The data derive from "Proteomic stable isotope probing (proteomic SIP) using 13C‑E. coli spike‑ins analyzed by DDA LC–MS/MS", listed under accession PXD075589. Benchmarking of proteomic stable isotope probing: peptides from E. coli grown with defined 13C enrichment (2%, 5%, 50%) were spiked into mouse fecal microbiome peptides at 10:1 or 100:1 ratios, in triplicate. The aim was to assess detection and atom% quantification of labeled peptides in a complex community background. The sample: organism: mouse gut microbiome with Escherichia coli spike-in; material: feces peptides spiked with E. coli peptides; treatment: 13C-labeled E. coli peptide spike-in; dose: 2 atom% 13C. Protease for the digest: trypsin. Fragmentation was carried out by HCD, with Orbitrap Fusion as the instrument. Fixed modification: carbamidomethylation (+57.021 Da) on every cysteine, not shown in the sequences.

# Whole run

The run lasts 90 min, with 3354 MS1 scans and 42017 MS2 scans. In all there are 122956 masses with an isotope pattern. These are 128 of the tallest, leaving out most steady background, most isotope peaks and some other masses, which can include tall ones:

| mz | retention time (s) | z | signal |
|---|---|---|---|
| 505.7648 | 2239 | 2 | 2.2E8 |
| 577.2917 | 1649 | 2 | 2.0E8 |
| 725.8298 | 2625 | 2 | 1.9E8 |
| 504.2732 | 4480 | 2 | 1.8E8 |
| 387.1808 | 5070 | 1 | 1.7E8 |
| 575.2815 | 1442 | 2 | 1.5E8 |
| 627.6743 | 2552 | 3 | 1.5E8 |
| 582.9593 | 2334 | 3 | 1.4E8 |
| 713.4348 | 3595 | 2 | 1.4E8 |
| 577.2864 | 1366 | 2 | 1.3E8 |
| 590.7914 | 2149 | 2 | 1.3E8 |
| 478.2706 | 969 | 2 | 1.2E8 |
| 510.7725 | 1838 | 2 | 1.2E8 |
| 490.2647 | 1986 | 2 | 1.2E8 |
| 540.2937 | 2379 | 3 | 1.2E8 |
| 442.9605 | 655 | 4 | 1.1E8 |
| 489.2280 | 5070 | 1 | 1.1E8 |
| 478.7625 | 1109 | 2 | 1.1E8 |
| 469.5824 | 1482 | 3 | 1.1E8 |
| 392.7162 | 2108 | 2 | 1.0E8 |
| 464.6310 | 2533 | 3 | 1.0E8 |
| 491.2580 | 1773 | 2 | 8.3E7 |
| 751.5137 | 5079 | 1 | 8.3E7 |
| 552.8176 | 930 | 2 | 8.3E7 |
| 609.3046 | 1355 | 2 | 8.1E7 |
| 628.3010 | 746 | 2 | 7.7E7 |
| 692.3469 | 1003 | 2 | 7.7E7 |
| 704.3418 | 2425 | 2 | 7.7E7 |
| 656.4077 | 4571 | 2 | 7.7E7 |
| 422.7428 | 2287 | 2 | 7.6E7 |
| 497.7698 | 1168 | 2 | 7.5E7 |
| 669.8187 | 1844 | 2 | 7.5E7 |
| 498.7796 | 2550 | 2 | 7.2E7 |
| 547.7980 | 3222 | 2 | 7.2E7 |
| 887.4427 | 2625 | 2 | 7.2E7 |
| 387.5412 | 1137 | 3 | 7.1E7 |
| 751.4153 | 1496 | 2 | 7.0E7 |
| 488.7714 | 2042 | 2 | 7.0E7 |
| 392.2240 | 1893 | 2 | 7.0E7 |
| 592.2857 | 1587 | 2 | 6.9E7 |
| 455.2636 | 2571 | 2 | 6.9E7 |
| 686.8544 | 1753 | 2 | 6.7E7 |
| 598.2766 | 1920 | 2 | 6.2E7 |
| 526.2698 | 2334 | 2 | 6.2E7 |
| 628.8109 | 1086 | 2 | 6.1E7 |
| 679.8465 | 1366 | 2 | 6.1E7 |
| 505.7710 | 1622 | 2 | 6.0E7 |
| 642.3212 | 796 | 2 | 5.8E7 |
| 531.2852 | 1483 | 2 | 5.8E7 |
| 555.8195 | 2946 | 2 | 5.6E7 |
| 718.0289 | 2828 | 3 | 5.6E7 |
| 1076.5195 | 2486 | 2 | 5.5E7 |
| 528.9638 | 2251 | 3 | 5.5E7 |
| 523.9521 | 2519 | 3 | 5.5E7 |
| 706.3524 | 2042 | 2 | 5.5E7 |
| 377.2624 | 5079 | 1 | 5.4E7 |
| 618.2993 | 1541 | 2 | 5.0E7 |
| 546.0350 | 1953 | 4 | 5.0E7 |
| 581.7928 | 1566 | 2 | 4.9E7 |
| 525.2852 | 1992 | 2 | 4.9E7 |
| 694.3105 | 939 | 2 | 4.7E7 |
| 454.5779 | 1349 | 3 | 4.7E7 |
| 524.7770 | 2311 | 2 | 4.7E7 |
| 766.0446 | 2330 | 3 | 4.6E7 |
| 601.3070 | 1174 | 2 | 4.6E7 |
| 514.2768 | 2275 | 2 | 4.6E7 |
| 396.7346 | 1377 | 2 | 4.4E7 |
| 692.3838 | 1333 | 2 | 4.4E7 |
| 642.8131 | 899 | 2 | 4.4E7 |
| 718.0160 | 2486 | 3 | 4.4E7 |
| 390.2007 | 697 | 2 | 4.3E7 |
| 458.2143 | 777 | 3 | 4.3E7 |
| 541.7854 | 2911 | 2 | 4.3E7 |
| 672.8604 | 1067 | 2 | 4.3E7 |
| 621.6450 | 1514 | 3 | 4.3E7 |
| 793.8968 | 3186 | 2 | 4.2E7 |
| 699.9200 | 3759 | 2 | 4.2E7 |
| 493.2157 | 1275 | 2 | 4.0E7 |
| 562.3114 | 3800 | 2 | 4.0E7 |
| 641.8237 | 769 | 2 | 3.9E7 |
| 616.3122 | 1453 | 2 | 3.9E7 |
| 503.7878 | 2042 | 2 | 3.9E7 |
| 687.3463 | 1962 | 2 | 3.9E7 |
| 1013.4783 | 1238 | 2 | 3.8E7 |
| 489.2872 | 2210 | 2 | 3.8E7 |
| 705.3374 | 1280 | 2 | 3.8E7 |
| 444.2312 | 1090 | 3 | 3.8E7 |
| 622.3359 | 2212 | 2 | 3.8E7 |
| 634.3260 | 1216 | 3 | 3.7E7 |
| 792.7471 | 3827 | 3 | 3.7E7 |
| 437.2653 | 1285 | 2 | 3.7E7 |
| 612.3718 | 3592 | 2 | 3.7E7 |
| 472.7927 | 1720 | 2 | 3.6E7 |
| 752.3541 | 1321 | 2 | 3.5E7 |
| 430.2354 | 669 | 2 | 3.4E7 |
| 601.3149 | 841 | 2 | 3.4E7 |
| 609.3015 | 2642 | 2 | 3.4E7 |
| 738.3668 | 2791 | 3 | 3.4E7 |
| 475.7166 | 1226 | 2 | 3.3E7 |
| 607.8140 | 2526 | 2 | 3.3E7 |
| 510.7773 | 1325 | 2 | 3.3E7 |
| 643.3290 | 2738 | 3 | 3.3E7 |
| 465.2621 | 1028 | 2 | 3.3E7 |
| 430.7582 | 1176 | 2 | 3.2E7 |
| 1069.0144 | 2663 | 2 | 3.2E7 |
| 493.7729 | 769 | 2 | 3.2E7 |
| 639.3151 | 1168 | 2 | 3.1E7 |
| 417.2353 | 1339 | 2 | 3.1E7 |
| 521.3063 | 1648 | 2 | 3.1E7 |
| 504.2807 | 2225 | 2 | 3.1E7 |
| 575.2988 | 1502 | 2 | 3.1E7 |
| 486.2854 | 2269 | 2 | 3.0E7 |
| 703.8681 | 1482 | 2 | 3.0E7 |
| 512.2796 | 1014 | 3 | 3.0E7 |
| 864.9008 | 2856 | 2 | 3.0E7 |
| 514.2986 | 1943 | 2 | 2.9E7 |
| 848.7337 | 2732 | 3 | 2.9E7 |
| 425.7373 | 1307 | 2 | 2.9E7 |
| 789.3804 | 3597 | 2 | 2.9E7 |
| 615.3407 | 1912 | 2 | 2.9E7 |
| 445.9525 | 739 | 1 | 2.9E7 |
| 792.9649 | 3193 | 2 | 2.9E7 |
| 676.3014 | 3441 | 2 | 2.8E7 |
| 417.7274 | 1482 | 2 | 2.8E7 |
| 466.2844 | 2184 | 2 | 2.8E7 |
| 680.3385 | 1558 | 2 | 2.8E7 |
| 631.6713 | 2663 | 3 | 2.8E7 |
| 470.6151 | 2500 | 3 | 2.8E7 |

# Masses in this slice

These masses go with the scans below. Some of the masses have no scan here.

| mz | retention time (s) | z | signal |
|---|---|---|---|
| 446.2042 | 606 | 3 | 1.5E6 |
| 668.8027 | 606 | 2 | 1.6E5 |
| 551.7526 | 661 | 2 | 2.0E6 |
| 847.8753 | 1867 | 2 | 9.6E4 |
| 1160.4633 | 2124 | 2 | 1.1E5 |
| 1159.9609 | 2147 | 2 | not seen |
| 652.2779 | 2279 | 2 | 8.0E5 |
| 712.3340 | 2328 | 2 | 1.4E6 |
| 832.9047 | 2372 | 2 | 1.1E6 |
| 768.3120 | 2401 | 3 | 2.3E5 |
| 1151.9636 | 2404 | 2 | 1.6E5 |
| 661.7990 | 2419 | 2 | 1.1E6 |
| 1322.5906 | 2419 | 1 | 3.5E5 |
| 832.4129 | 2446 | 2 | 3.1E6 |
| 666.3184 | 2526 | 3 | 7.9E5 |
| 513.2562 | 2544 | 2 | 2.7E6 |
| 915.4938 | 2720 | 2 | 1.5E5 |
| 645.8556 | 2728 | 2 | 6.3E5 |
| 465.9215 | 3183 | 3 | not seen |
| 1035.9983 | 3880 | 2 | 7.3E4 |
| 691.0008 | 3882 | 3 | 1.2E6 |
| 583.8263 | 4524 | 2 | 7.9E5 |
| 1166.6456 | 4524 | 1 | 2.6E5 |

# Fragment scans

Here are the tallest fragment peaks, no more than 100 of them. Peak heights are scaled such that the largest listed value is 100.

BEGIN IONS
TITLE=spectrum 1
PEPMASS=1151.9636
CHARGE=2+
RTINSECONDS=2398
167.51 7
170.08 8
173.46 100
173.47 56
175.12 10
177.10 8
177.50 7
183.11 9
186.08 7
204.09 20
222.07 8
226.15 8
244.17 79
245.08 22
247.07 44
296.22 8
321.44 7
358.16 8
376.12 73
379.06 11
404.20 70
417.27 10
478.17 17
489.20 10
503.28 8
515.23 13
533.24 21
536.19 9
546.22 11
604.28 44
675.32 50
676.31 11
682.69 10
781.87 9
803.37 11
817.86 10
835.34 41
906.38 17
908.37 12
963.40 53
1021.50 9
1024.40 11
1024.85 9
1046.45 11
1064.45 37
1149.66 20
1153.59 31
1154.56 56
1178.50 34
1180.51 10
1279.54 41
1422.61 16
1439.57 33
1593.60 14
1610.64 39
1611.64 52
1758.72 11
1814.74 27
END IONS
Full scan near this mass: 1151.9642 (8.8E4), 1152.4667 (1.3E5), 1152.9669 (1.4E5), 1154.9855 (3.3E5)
Peak assignments: 244.17 y2, 376.12 b3, 404.20 y3, 963.40 y9, 1611.64 y15 isotope, 675.32 y6, 247.07 b2, 604.28 y5, 835.34 y7, 1279.54 y12, 1610.64 y15, 1064.45 y10, 1178.50 y11, 1439.57 y13, 1814.74 y17, 245.08 int DE, 533.24 y4, 906.38 y8, 1593.60 y15-NH3, 515.23 y4-H2O, 546.22 b5, 489.20 b4, 226.15 y2-H2O, 358.16 int DEL
Best candidate: MDELGFGNCTNTGACAAECPK - confident, 99%

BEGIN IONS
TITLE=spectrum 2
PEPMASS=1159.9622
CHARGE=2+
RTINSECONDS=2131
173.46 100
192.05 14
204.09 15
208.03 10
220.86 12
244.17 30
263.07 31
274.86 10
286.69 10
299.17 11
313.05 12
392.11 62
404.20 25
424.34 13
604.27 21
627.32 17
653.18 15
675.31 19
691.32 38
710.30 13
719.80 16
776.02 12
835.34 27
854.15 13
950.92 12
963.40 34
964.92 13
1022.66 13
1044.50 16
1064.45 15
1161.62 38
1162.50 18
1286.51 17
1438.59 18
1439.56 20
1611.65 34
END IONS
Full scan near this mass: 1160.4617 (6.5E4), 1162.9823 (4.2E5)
Compared with scan 1, this peptide measures about 16.00 Da heavier. Recurring here: that scan's y2, y3, y5, y6, y7, y9, y10 and y13. Moved by the same mass: that scan's b2 to 263.07, b3 to 392.11.
Peak assignments: 392.11 b3, 963.40 y9, 263.07 b2, 244.17 y2, 835.34 y7, 404.20 y3, 604.27 y5, 1439.56 y13, 675.31 y6, 1064.45 y10
Best candidate: M[Oxidation]DELGFGNCTNTGACAAECPK - confident, 99%

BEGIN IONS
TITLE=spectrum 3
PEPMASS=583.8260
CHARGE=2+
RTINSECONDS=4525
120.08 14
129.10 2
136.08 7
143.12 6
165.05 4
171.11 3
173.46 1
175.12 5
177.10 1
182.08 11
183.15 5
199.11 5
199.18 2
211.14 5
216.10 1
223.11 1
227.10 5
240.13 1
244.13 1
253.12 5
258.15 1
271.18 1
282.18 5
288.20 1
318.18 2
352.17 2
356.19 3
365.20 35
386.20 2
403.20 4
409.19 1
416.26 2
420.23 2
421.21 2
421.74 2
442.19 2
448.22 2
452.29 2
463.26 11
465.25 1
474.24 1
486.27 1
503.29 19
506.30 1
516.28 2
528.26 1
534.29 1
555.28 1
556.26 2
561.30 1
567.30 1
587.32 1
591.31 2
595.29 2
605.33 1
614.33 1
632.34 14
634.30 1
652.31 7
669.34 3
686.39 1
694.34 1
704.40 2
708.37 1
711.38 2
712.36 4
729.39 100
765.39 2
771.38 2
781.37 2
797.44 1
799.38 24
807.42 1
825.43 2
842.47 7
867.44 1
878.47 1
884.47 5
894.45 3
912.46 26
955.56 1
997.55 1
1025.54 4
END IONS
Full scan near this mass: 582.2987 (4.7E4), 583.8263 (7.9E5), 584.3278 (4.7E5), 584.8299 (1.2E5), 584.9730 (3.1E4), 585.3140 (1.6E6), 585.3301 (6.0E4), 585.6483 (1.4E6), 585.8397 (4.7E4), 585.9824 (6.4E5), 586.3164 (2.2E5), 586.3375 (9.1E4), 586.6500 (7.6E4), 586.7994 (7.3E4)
Peak assignments: 182.08 y1, 463.26 y4, 136.08 imm Y, 143.12 a2, 253.12 y2, 403.20 b4-H2O, 171.11 b2, 516.28 b5-H2O, 704.40 b7, 421.21 b4, 591.31 b6, 534.29 b5, 258.15 b3, 686.39 b7-H2O, 240.13 b3-H2O, 506.30 a5
Best candidate: AVSYIGIPLAY - fairly confident, 90%

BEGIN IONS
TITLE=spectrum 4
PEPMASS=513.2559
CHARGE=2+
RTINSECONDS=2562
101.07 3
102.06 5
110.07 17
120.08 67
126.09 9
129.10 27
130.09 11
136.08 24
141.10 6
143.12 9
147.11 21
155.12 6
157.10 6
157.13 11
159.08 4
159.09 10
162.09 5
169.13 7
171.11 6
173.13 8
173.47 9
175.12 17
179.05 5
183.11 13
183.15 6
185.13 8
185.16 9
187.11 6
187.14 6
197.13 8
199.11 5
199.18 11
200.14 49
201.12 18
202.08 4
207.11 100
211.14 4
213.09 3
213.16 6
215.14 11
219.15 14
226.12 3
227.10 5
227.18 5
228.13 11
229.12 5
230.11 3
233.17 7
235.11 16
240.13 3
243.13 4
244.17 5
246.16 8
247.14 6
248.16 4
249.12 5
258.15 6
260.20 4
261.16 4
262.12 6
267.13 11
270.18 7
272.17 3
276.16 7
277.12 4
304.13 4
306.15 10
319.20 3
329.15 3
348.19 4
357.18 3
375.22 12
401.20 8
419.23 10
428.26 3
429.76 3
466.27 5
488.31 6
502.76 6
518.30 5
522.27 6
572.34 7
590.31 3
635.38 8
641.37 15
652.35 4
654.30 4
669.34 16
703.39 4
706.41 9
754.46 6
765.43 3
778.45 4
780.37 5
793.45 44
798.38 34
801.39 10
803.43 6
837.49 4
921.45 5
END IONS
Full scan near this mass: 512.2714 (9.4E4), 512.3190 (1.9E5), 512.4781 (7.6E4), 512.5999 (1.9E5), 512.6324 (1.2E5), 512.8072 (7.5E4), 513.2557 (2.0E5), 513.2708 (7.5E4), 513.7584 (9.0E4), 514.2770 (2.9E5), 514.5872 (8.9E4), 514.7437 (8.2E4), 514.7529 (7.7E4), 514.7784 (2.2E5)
Peak assignments: 120.08 imm F, 200.14 a2, 798.38 y6, 175.12 y1, 669.34 y5, 228.13 b2, 246.16 y2, 522.27 y4, 102.06 imm E, 357.18 b3
Best candidate: NIEFFEAR - tentative, 55%

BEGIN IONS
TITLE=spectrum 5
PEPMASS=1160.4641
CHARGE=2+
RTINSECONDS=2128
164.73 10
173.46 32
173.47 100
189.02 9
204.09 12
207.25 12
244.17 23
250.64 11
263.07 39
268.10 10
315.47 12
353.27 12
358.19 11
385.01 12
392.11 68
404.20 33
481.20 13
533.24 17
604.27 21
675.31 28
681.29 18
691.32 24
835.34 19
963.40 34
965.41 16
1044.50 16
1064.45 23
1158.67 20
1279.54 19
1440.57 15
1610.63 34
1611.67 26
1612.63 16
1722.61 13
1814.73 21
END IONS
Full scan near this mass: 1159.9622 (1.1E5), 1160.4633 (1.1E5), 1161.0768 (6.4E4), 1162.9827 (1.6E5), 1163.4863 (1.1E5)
Peak assignments: 392.11 b3, 263.07 b2, 963.40 y9, 1610.63 y15, 404.20 y3, 675.31 y6, 1064.45 y10, 244.17 y2, 604.27 y5, 1814.73 y17, 835.34 y7, 1279.54 y12, 533.24 y4
Best candidate: M[Oxidation]DELGFGNCTNTGACAAECPK isolated at M+1 - confident, 99%

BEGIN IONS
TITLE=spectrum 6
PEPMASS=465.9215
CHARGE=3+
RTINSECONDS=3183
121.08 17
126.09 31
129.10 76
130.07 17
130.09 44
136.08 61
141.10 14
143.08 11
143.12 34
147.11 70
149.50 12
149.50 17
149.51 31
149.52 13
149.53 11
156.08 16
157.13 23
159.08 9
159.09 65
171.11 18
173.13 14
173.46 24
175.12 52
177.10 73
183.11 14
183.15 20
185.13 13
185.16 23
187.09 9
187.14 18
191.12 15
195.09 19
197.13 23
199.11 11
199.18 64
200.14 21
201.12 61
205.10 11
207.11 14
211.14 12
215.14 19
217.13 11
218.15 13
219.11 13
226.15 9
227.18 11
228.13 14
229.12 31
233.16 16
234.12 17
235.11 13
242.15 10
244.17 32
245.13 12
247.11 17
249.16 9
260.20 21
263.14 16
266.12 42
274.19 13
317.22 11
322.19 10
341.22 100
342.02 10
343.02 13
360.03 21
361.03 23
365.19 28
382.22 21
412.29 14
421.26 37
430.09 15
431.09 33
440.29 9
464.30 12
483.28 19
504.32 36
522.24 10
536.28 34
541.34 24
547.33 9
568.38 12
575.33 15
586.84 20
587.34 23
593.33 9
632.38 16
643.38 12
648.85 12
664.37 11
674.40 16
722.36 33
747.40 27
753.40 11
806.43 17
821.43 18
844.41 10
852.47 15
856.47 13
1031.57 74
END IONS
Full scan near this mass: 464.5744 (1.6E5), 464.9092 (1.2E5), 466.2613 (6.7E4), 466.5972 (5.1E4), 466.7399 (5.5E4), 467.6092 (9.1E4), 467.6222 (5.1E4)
Peak assignments: 1031.57 y8, 159.09 imm W, 175.12 y1, 266.12 int AGH, 421.26 y3, 536.28 y4, 143.12 a2, 722.36 y5, 365.19 b4, 200.14 a3, 171.11 b2, 821.43 y6, 674.40 b7, 575.33 b6, 228.13 b3, 274.19 y2, 648.85 y11++, 547.33 a6
Best candidate: VAGHPLVWDFVR - confident, 99%

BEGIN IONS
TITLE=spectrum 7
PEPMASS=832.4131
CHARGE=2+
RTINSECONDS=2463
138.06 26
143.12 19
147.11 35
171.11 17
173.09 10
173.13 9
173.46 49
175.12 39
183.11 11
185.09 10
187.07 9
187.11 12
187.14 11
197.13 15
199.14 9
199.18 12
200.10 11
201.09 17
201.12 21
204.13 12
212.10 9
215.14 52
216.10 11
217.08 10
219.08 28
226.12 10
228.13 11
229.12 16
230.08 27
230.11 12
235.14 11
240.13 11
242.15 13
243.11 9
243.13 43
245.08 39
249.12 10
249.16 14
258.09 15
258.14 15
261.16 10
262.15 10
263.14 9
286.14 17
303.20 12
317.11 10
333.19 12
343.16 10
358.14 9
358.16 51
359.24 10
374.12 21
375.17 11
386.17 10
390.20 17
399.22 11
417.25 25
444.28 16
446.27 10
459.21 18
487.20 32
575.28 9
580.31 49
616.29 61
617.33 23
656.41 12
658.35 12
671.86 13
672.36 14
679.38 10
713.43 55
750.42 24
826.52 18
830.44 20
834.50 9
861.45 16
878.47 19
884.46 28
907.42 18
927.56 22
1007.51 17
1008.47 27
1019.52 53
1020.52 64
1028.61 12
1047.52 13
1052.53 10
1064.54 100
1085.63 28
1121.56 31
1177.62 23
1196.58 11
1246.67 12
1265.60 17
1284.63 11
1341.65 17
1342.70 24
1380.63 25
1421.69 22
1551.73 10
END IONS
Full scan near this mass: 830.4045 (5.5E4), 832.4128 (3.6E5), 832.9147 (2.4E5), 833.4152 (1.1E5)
Peak assignments: 1064.54 y10, 215.14 a2, 358.16 b3, 580.31 y5, 243.13 b2, 147.11 y1, 487.20 b4, 417.25 y4, 750.42 y7, 1177.62 y11, 1421.69 y13, 374.12 int EDE, 878.47 y8, 459.21 a4, 1007.51 y9, 861.45 y8-NH3, 1047.52 y10-NH3, 303.20 y3, 679.38 y6, 386.17 int GEQA
Best candidate: IEDELGEQAVYNGVK - confident, 99%

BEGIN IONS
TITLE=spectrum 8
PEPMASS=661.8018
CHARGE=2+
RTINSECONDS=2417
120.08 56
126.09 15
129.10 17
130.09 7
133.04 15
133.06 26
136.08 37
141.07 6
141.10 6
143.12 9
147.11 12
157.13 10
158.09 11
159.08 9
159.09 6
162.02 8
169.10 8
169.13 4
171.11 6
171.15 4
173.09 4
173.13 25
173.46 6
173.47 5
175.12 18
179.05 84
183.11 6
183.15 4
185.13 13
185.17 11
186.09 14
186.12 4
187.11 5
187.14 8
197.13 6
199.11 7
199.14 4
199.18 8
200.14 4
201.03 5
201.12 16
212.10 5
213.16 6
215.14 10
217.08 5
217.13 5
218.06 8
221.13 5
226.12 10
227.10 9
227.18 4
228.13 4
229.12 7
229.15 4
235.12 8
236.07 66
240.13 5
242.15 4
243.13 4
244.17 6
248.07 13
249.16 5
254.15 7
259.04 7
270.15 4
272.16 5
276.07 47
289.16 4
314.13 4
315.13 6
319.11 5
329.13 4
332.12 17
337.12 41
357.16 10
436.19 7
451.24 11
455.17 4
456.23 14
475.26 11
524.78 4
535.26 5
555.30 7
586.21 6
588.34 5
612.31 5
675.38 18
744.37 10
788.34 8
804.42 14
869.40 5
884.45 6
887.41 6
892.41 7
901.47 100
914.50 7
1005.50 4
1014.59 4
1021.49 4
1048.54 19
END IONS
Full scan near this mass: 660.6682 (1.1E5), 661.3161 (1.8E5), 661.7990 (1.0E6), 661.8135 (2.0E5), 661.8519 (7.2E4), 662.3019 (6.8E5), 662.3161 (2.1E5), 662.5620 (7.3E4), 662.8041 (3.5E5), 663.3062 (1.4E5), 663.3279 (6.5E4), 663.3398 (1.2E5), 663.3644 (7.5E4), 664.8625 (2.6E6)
Peak assignments: 179.05 y1, 236.07 y2, 337.12 y3, 133.04 imm C(cam), 456.23 int PAGMV, 185.13 b2, 157.13 a2, 226.12 int PAG, 357.16 int PAGM, 788.34 b8, 218.06 y2-H2O, 254.15 b3-H2O, 436.19 y4, 555.30 int PAGMVV, 887.41 b9, 244.17 a3, 272.16 b3, 319.11 y3-H2O, 869.40 b9-H2O, 535.26 y5, 329.13 int CPA
Best candidate: LASCPAGMVVTGC - confident, 99%

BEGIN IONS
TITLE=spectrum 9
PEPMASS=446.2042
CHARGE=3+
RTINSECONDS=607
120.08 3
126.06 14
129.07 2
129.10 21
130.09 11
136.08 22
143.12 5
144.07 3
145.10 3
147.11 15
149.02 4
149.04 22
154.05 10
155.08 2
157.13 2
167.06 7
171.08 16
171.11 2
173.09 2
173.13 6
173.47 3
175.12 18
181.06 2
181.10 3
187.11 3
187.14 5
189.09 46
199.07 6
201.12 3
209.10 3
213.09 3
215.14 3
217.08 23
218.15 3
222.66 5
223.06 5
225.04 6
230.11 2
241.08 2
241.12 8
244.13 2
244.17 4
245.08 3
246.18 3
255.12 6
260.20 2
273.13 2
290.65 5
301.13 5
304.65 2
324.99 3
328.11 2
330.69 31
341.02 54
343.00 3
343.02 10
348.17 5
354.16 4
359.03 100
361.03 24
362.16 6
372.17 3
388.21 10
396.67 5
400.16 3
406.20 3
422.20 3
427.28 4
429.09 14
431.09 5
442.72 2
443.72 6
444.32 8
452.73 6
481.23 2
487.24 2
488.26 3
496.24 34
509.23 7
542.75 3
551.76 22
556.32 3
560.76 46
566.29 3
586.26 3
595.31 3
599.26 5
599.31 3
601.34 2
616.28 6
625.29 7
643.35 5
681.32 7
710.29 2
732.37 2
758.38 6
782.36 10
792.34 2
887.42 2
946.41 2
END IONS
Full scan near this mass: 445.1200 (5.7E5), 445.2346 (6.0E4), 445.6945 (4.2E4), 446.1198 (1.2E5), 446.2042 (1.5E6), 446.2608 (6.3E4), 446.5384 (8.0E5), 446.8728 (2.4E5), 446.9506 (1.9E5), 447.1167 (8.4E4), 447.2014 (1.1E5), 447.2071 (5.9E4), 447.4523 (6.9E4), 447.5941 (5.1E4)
Peak assignments: 189.09 a2, 560.76 y9++, 496.24 y8++, 330.69 y5++, 217.08 b2, 551.76 y9-H2O++, 175.12 y1, 388.21 y6++, 625.29 y10++, 443.72 y7-H2O++, 616.28 y10-H2O++, 758.38 y6-NH3, 452.73 y7++, 199.07 b2-H2O, 222.66 y3++, 643.35 y5-NH3, 427.28 y3-NH3, 556.32 y4-NH3, 328.11 b3-H2O, 887.42 y7-NH3, 487.24 y8-H2O++
Best candidate: SEESEDSELRR - confident, 99%

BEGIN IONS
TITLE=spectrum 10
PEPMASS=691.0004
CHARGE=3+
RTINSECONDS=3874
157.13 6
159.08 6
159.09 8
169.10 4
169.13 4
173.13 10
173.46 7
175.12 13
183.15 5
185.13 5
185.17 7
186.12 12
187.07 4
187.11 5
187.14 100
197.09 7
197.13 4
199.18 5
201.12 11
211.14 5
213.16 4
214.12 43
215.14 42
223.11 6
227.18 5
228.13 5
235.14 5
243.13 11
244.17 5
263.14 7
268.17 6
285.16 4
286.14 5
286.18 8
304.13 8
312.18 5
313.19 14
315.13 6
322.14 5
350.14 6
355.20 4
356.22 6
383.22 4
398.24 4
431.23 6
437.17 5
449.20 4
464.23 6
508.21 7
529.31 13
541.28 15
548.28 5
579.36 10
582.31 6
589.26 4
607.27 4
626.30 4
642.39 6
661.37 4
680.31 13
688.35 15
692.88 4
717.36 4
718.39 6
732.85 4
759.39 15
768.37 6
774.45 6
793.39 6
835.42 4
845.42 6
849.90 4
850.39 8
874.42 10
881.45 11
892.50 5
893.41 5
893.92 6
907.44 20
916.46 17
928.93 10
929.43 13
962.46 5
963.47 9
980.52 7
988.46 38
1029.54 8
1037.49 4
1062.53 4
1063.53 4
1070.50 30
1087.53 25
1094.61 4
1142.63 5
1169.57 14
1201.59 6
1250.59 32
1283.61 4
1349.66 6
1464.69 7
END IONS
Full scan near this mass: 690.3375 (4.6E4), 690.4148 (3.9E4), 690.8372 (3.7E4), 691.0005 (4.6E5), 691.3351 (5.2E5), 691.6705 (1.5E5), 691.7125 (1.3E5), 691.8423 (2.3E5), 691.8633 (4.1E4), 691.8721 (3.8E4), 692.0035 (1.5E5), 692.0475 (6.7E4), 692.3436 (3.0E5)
Peak assignments: 187.14 a2, 214.12 int VN, 215.14 b2, 988.46 y9, 1250.59 y11, 1070.50 y10-NH3, 1087.53 y10, 541.28 y5, 759.39 y7, 688.35 y6, 175.12 y1, 929.43 y17++ isotope, 186.12 int VN-CO, 874.42 y8, 928.93 y17++, 286.18 b3, 304.13 int ASY-H2O, 263.14 int VY, 1464.69 y13, 893.92 y16++ isotope, 159.08 int AS, 157.13 int LA-CO, 1349.66 y12, 768.37 y14++, 268.17 b3-H2O, 350.14 int YAD, 235.14 int VY-CO, 185.13 int LA, 893.41 y16++, 286.14 int ADV, 437.17 int SYAD, 322.14 int ASY, 312.18 y2, 732.85 y13++, 187.07 int AD, 197.13 b2-H2O, 383.22 y3, 849.90 y15++, 449.20 int YADV, 355.20 b4-H2O
Best candidate: TLASYADVYVNDAFGTAHR - confident, 99%

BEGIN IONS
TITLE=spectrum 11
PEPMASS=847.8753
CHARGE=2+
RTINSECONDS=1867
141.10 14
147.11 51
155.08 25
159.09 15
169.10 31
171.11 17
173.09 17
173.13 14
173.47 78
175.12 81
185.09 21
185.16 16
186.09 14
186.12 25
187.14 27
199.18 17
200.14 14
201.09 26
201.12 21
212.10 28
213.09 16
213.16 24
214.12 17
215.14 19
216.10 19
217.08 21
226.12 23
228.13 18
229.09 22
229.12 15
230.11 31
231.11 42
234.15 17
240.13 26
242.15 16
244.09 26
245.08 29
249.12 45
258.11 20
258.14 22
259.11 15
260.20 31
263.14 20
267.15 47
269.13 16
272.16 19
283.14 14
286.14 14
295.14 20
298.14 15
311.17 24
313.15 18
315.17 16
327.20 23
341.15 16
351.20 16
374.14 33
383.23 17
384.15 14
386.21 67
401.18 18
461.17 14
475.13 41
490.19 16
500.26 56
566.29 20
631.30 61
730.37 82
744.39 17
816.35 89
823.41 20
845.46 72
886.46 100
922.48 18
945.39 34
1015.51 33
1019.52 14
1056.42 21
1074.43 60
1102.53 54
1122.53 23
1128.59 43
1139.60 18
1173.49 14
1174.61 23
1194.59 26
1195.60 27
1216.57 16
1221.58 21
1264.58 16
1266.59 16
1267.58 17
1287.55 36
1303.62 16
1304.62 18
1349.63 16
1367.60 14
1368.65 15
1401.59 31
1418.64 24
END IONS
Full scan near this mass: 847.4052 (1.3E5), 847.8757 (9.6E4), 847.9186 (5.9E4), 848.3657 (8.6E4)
Peak assignments: 886.46 y8, 730.37 y6, 175.12 y1, 386.21 y3, 631.30 y5, 500.26 y4, 1102.53 y10, 249.12 a2, 1015.51 y9, 374.14 b3-H2O, 1401.59 y13-NH3, 1418.64 y13, 1216.57 y11, 259.11 b2-H2O, 286.14 int EGV, 461.17 b4-H2O
Best candidate: EFDSNSEGVVMNPNR - confident, 99%

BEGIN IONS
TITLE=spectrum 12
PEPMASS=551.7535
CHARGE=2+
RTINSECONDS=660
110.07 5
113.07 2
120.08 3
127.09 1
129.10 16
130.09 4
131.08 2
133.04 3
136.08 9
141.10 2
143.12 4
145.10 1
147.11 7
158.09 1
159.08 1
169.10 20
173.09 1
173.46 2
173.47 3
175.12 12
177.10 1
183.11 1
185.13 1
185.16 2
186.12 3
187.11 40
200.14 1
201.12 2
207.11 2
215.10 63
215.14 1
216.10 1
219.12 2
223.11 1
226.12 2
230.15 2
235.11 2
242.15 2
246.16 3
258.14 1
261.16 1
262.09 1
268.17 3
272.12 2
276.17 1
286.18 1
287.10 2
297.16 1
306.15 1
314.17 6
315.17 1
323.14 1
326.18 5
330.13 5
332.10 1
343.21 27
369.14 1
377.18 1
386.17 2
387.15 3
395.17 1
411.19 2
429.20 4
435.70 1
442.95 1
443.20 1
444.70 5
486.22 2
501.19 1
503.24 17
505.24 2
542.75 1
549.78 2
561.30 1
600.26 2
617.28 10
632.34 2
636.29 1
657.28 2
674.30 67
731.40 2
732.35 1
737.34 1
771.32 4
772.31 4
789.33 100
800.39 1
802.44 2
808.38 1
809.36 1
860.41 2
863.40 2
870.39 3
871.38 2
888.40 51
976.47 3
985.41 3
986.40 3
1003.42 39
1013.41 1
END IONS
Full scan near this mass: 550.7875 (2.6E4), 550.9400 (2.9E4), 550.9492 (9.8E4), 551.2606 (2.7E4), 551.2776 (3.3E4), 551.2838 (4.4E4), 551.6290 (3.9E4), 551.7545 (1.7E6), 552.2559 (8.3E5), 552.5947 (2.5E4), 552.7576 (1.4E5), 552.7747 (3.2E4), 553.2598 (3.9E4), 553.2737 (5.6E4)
Peak assignments: 789.33 y7, 674.30 y6, 215.10 b2, 888.40 y8, 187.11 a2, 1003.42 y9, 343.21 y3, 169.10 int PA, 503.24 y4, 175.12 y1, 617.28 y5, 314.17 b3, 326.18 y3-NH3, 444.70 y8++, 330.13 int DVD, 429.20 b4, 772.31 y7-NH3, 771.32 y7-H2O, 986.40 y9-NH3, 985.41 y9-H2O, 870.39 y8-H2O, 387.15 int DVDG, 133.04 imm C(cam), 246.16 y2, 657.28 y6-NH3, 871.38 y8-NH3, 141.10 int PA-CO, 486.22 b5, 287.10 int DGN, 272.12 int VDG, 411.19 b4-H2O, 386.17 y7-H2O++, 600.26 b6, 435.70 y8-H2O++, 286.18 a3, 542.75 prec-H2O++, 395.17 y7++, 158.09 y1-NH3, 332.10 int GNC
Best candidate: VDVDGNCPAR - confident, 99%

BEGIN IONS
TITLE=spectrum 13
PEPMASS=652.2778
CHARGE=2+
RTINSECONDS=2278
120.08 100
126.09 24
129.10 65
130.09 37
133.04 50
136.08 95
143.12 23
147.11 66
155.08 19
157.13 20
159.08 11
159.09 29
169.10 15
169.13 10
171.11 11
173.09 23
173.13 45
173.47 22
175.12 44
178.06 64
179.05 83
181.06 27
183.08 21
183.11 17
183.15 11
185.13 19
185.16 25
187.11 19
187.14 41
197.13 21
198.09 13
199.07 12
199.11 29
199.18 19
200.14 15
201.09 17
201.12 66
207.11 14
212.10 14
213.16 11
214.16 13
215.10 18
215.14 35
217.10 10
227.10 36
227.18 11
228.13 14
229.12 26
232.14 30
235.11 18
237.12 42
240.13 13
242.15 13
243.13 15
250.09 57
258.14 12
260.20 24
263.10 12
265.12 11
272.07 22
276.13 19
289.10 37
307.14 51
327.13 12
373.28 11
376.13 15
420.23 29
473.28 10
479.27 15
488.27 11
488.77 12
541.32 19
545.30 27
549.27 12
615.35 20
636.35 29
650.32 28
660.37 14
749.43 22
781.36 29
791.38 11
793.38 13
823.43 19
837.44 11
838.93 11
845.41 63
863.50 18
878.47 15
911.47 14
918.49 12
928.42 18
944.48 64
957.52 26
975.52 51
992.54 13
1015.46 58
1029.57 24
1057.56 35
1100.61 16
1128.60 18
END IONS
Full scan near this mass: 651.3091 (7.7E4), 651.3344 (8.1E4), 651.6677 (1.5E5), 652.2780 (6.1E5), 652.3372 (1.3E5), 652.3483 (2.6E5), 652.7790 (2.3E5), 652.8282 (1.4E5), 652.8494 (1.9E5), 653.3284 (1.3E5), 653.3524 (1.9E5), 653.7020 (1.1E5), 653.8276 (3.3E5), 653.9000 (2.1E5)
Peak assignments: 120.08 imm F, 147.11 y1, 129.10 y1-H2O, 1015.46 y8, 307.14 y2, 133.04 a1, 130.09 y1-NH3, 289.10 b2, 420.23 y3, 781.36 y6, 650.32 y5, 272.07 b2-NH3, 928.42 y7, 376.13 b3, 549.27 y4
Best candidate: CQSFMTELCK - confident, 99%

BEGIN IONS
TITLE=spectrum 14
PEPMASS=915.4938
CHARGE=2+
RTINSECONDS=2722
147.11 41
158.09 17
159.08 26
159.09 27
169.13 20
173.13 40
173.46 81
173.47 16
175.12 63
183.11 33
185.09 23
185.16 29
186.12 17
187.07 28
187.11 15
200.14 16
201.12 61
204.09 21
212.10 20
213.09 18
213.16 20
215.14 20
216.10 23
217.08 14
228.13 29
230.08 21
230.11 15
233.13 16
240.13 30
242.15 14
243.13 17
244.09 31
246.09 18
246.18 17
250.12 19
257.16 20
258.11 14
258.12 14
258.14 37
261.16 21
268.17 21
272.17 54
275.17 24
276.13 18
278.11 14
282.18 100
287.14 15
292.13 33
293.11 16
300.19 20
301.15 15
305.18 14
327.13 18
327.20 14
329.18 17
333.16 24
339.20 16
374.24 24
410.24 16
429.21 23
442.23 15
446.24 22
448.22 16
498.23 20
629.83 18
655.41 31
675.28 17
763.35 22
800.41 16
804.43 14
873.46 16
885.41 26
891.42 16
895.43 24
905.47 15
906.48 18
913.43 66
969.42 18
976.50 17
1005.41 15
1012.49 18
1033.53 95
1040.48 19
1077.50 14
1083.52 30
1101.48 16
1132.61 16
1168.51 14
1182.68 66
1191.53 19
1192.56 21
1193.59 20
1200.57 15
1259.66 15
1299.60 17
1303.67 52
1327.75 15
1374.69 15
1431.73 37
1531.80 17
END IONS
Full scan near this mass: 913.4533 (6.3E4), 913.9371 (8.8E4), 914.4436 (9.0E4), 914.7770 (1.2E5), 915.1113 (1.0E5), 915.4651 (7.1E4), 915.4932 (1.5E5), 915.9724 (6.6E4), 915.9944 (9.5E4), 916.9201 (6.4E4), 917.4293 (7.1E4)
Peak assignments: 282.18 b3-H2O, 1033.53 y10, 201.12 b2, 1303.67 y13, 147.11 y1, 173.13 a2, 1431.73 y15, 183.11 b2-H2O, 228.13 int VGA, 300.19 b3, 212.10 int GAT-H2O, 906.48 prec-H2O++, 329.18 int VGAT, 246.18 y2, 1132.61 y11, 1374.69 y14, 905.47 y8, 230.11 int GAT, 327.20 int VVGA, 804.43 y7
Best candidate: VTVVGAGNVGATCADVLVK - confident, 99%

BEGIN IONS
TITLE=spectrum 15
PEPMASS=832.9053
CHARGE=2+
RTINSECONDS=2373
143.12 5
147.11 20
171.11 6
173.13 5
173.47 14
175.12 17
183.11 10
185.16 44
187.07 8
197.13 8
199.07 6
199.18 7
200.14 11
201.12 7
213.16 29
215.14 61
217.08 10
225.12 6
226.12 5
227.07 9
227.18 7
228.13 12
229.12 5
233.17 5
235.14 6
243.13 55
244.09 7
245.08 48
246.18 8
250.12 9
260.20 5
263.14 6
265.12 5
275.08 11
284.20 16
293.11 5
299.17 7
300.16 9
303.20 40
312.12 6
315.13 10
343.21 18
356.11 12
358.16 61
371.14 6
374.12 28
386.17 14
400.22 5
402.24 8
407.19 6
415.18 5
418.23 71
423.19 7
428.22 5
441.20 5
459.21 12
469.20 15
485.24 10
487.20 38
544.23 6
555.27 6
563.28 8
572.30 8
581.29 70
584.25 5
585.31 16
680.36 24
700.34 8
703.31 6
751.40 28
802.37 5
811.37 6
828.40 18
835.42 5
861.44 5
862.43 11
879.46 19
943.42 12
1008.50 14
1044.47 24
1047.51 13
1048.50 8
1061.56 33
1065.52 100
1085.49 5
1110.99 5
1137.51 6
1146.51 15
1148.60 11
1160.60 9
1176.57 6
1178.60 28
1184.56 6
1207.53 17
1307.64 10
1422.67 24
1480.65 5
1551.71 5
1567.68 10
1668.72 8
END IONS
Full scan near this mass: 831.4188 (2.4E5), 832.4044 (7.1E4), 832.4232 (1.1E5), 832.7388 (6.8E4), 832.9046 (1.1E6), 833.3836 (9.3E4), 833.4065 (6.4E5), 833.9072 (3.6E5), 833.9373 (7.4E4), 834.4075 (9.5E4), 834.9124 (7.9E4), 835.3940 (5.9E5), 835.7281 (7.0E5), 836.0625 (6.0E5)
Compared with scan 7, the neutral mass is about 0.98 Da heavier. The peaks in common include scan 7's b2, b3, b4, y1 and y3. Shifted by that mass: that scan's y4 to 418.23, y5 to 581.29, y6 to 680.36, y7 to 751.40, y8 to 879.46.
Peak assignments: 1065.52 y10, 418.23 y4, 581.29 y5, 358.16 b3, 215.14 a2, 243.13 b2, 245.08 int ED, 303.20 y3, 487.20 b4, 751.40 y7, 1178.60 y11, 374.12 int EDE, 680.36 y6, 1422.67 y13, 147.11 y1, 879.46 y8, 1008.50 y9, 386.17 int GEQA, 1047.51 y10-H2O, 356.11 int EDE-H2O, 459.21 a4, 862.43 y8-NH3, 217.08 int ED-CO, 315.13 int GEQ, 1307.64 y12, 227.07 int ED-H2O, 300.16 int ELG, 1160.60 y11-H2O, 1048.50 y10-NH3, 187.07 int GE, 246.18 y2, 299.17 int QAV, 263.14 int VY, 235.14 int VY-CO, 225.12 b2-H2O, 171.11 int LG, 1551.71 y14, 143.12 int LG-CO, 415.18 int DELG, 428.22 int LGEQ, 400.22 y4-H2O
Best candidate: IEDELGEQAVYN[Deamidated]GVK - confident, 99%

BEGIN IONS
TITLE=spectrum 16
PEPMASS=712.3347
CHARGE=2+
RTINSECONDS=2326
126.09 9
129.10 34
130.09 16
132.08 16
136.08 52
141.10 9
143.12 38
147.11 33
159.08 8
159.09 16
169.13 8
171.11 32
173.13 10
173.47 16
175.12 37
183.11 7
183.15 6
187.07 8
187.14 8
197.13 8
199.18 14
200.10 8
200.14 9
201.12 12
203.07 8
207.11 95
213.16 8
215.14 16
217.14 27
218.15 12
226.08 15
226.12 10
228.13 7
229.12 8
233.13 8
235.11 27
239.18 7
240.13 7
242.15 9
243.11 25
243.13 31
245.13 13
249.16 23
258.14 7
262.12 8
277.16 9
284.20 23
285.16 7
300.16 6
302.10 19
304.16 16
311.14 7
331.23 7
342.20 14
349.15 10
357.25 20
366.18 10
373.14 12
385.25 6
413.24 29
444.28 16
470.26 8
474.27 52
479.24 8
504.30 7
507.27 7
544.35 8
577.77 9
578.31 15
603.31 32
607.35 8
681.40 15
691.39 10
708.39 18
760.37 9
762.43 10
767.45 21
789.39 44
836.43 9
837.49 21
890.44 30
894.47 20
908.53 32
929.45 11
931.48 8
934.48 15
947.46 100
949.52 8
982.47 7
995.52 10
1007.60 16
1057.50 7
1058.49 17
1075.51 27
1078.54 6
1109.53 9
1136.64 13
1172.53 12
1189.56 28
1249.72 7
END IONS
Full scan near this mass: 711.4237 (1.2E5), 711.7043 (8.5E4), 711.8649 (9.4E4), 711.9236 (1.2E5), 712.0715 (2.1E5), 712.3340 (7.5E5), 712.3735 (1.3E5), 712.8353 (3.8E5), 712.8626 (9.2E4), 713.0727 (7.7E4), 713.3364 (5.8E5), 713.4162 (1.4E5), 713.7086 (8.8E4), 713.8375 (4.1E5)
Peak assignments: 947.46 y8, 207.11 a2, 474.27 y4, 789.39 y6, 175.12 y1, 603.31 y5, 890.44 y7, 1189.56 y10, 235.11 b2, 1075.51 y9, 1058.49 y9-NH3, 304.16 y2, 159.09 imm W, 1172.53 y10-NH3, 929.45 y8-H2O, 349.15 b3, 1057.50 y9-H2O, 300.16 int EGI
Best candidate: SFNQGTWEGIER - confident, 99%

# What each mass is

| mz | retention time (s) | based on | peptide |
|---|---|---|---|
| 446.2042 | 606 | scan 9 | SEESEDSELRR |
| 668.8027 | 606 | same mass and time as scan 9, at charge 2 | SEESEDSELRR |
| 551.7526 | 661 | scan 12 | VDVDGNCPAR |
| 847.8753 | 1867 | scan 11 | EFDSNSEGVVMNPNR |
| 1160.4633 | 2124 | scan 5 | M[Oxidation]DELGFGNCTNTGACAAECPK isolated at M+1 |
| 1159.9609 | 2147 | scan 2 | M[Oxidation]DELGFGNCTNTGACAAECPK |
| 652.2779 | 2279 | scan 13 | CQSFMTELCK |
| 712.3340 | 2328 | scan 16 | SFNQGTWEGIER |
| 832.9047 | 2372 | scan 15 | IEDELGEQAVYN[Deamidated]GVK |
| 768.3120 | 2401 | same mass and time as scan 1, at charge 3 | MDELGFGNCTNTGACAAECPK |
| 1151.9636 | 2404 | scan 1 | MDELGFGNCTNTGACAAECPK |
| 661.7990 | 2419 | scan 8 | LASCPAGMVVTGC |
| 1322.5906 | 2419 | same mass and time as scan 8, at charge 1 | LASCPAGMVVTGC |
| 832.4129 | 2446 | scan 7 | IEDELGEQAVYNGVK |
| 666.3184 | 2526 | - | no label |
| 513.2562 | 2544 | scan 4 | NIEFFEAR (uncertain) |
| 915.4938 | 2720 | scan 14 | VTVVGAGNVGATCADVLVK |
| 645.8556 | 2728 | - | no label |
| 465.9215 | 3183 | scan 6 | VAGHPLVWDFVR |
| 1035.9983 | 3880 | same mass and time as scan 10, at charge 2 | TLASYADVYVNDAFGTAHR |
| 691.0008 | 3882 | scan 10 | TLASYADVYVNDAFGTAHR |
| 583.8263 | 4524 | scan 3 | AVSYIGIPLAY |
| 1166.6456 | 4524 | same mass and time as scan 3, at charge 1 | AVSYIGIPLAY |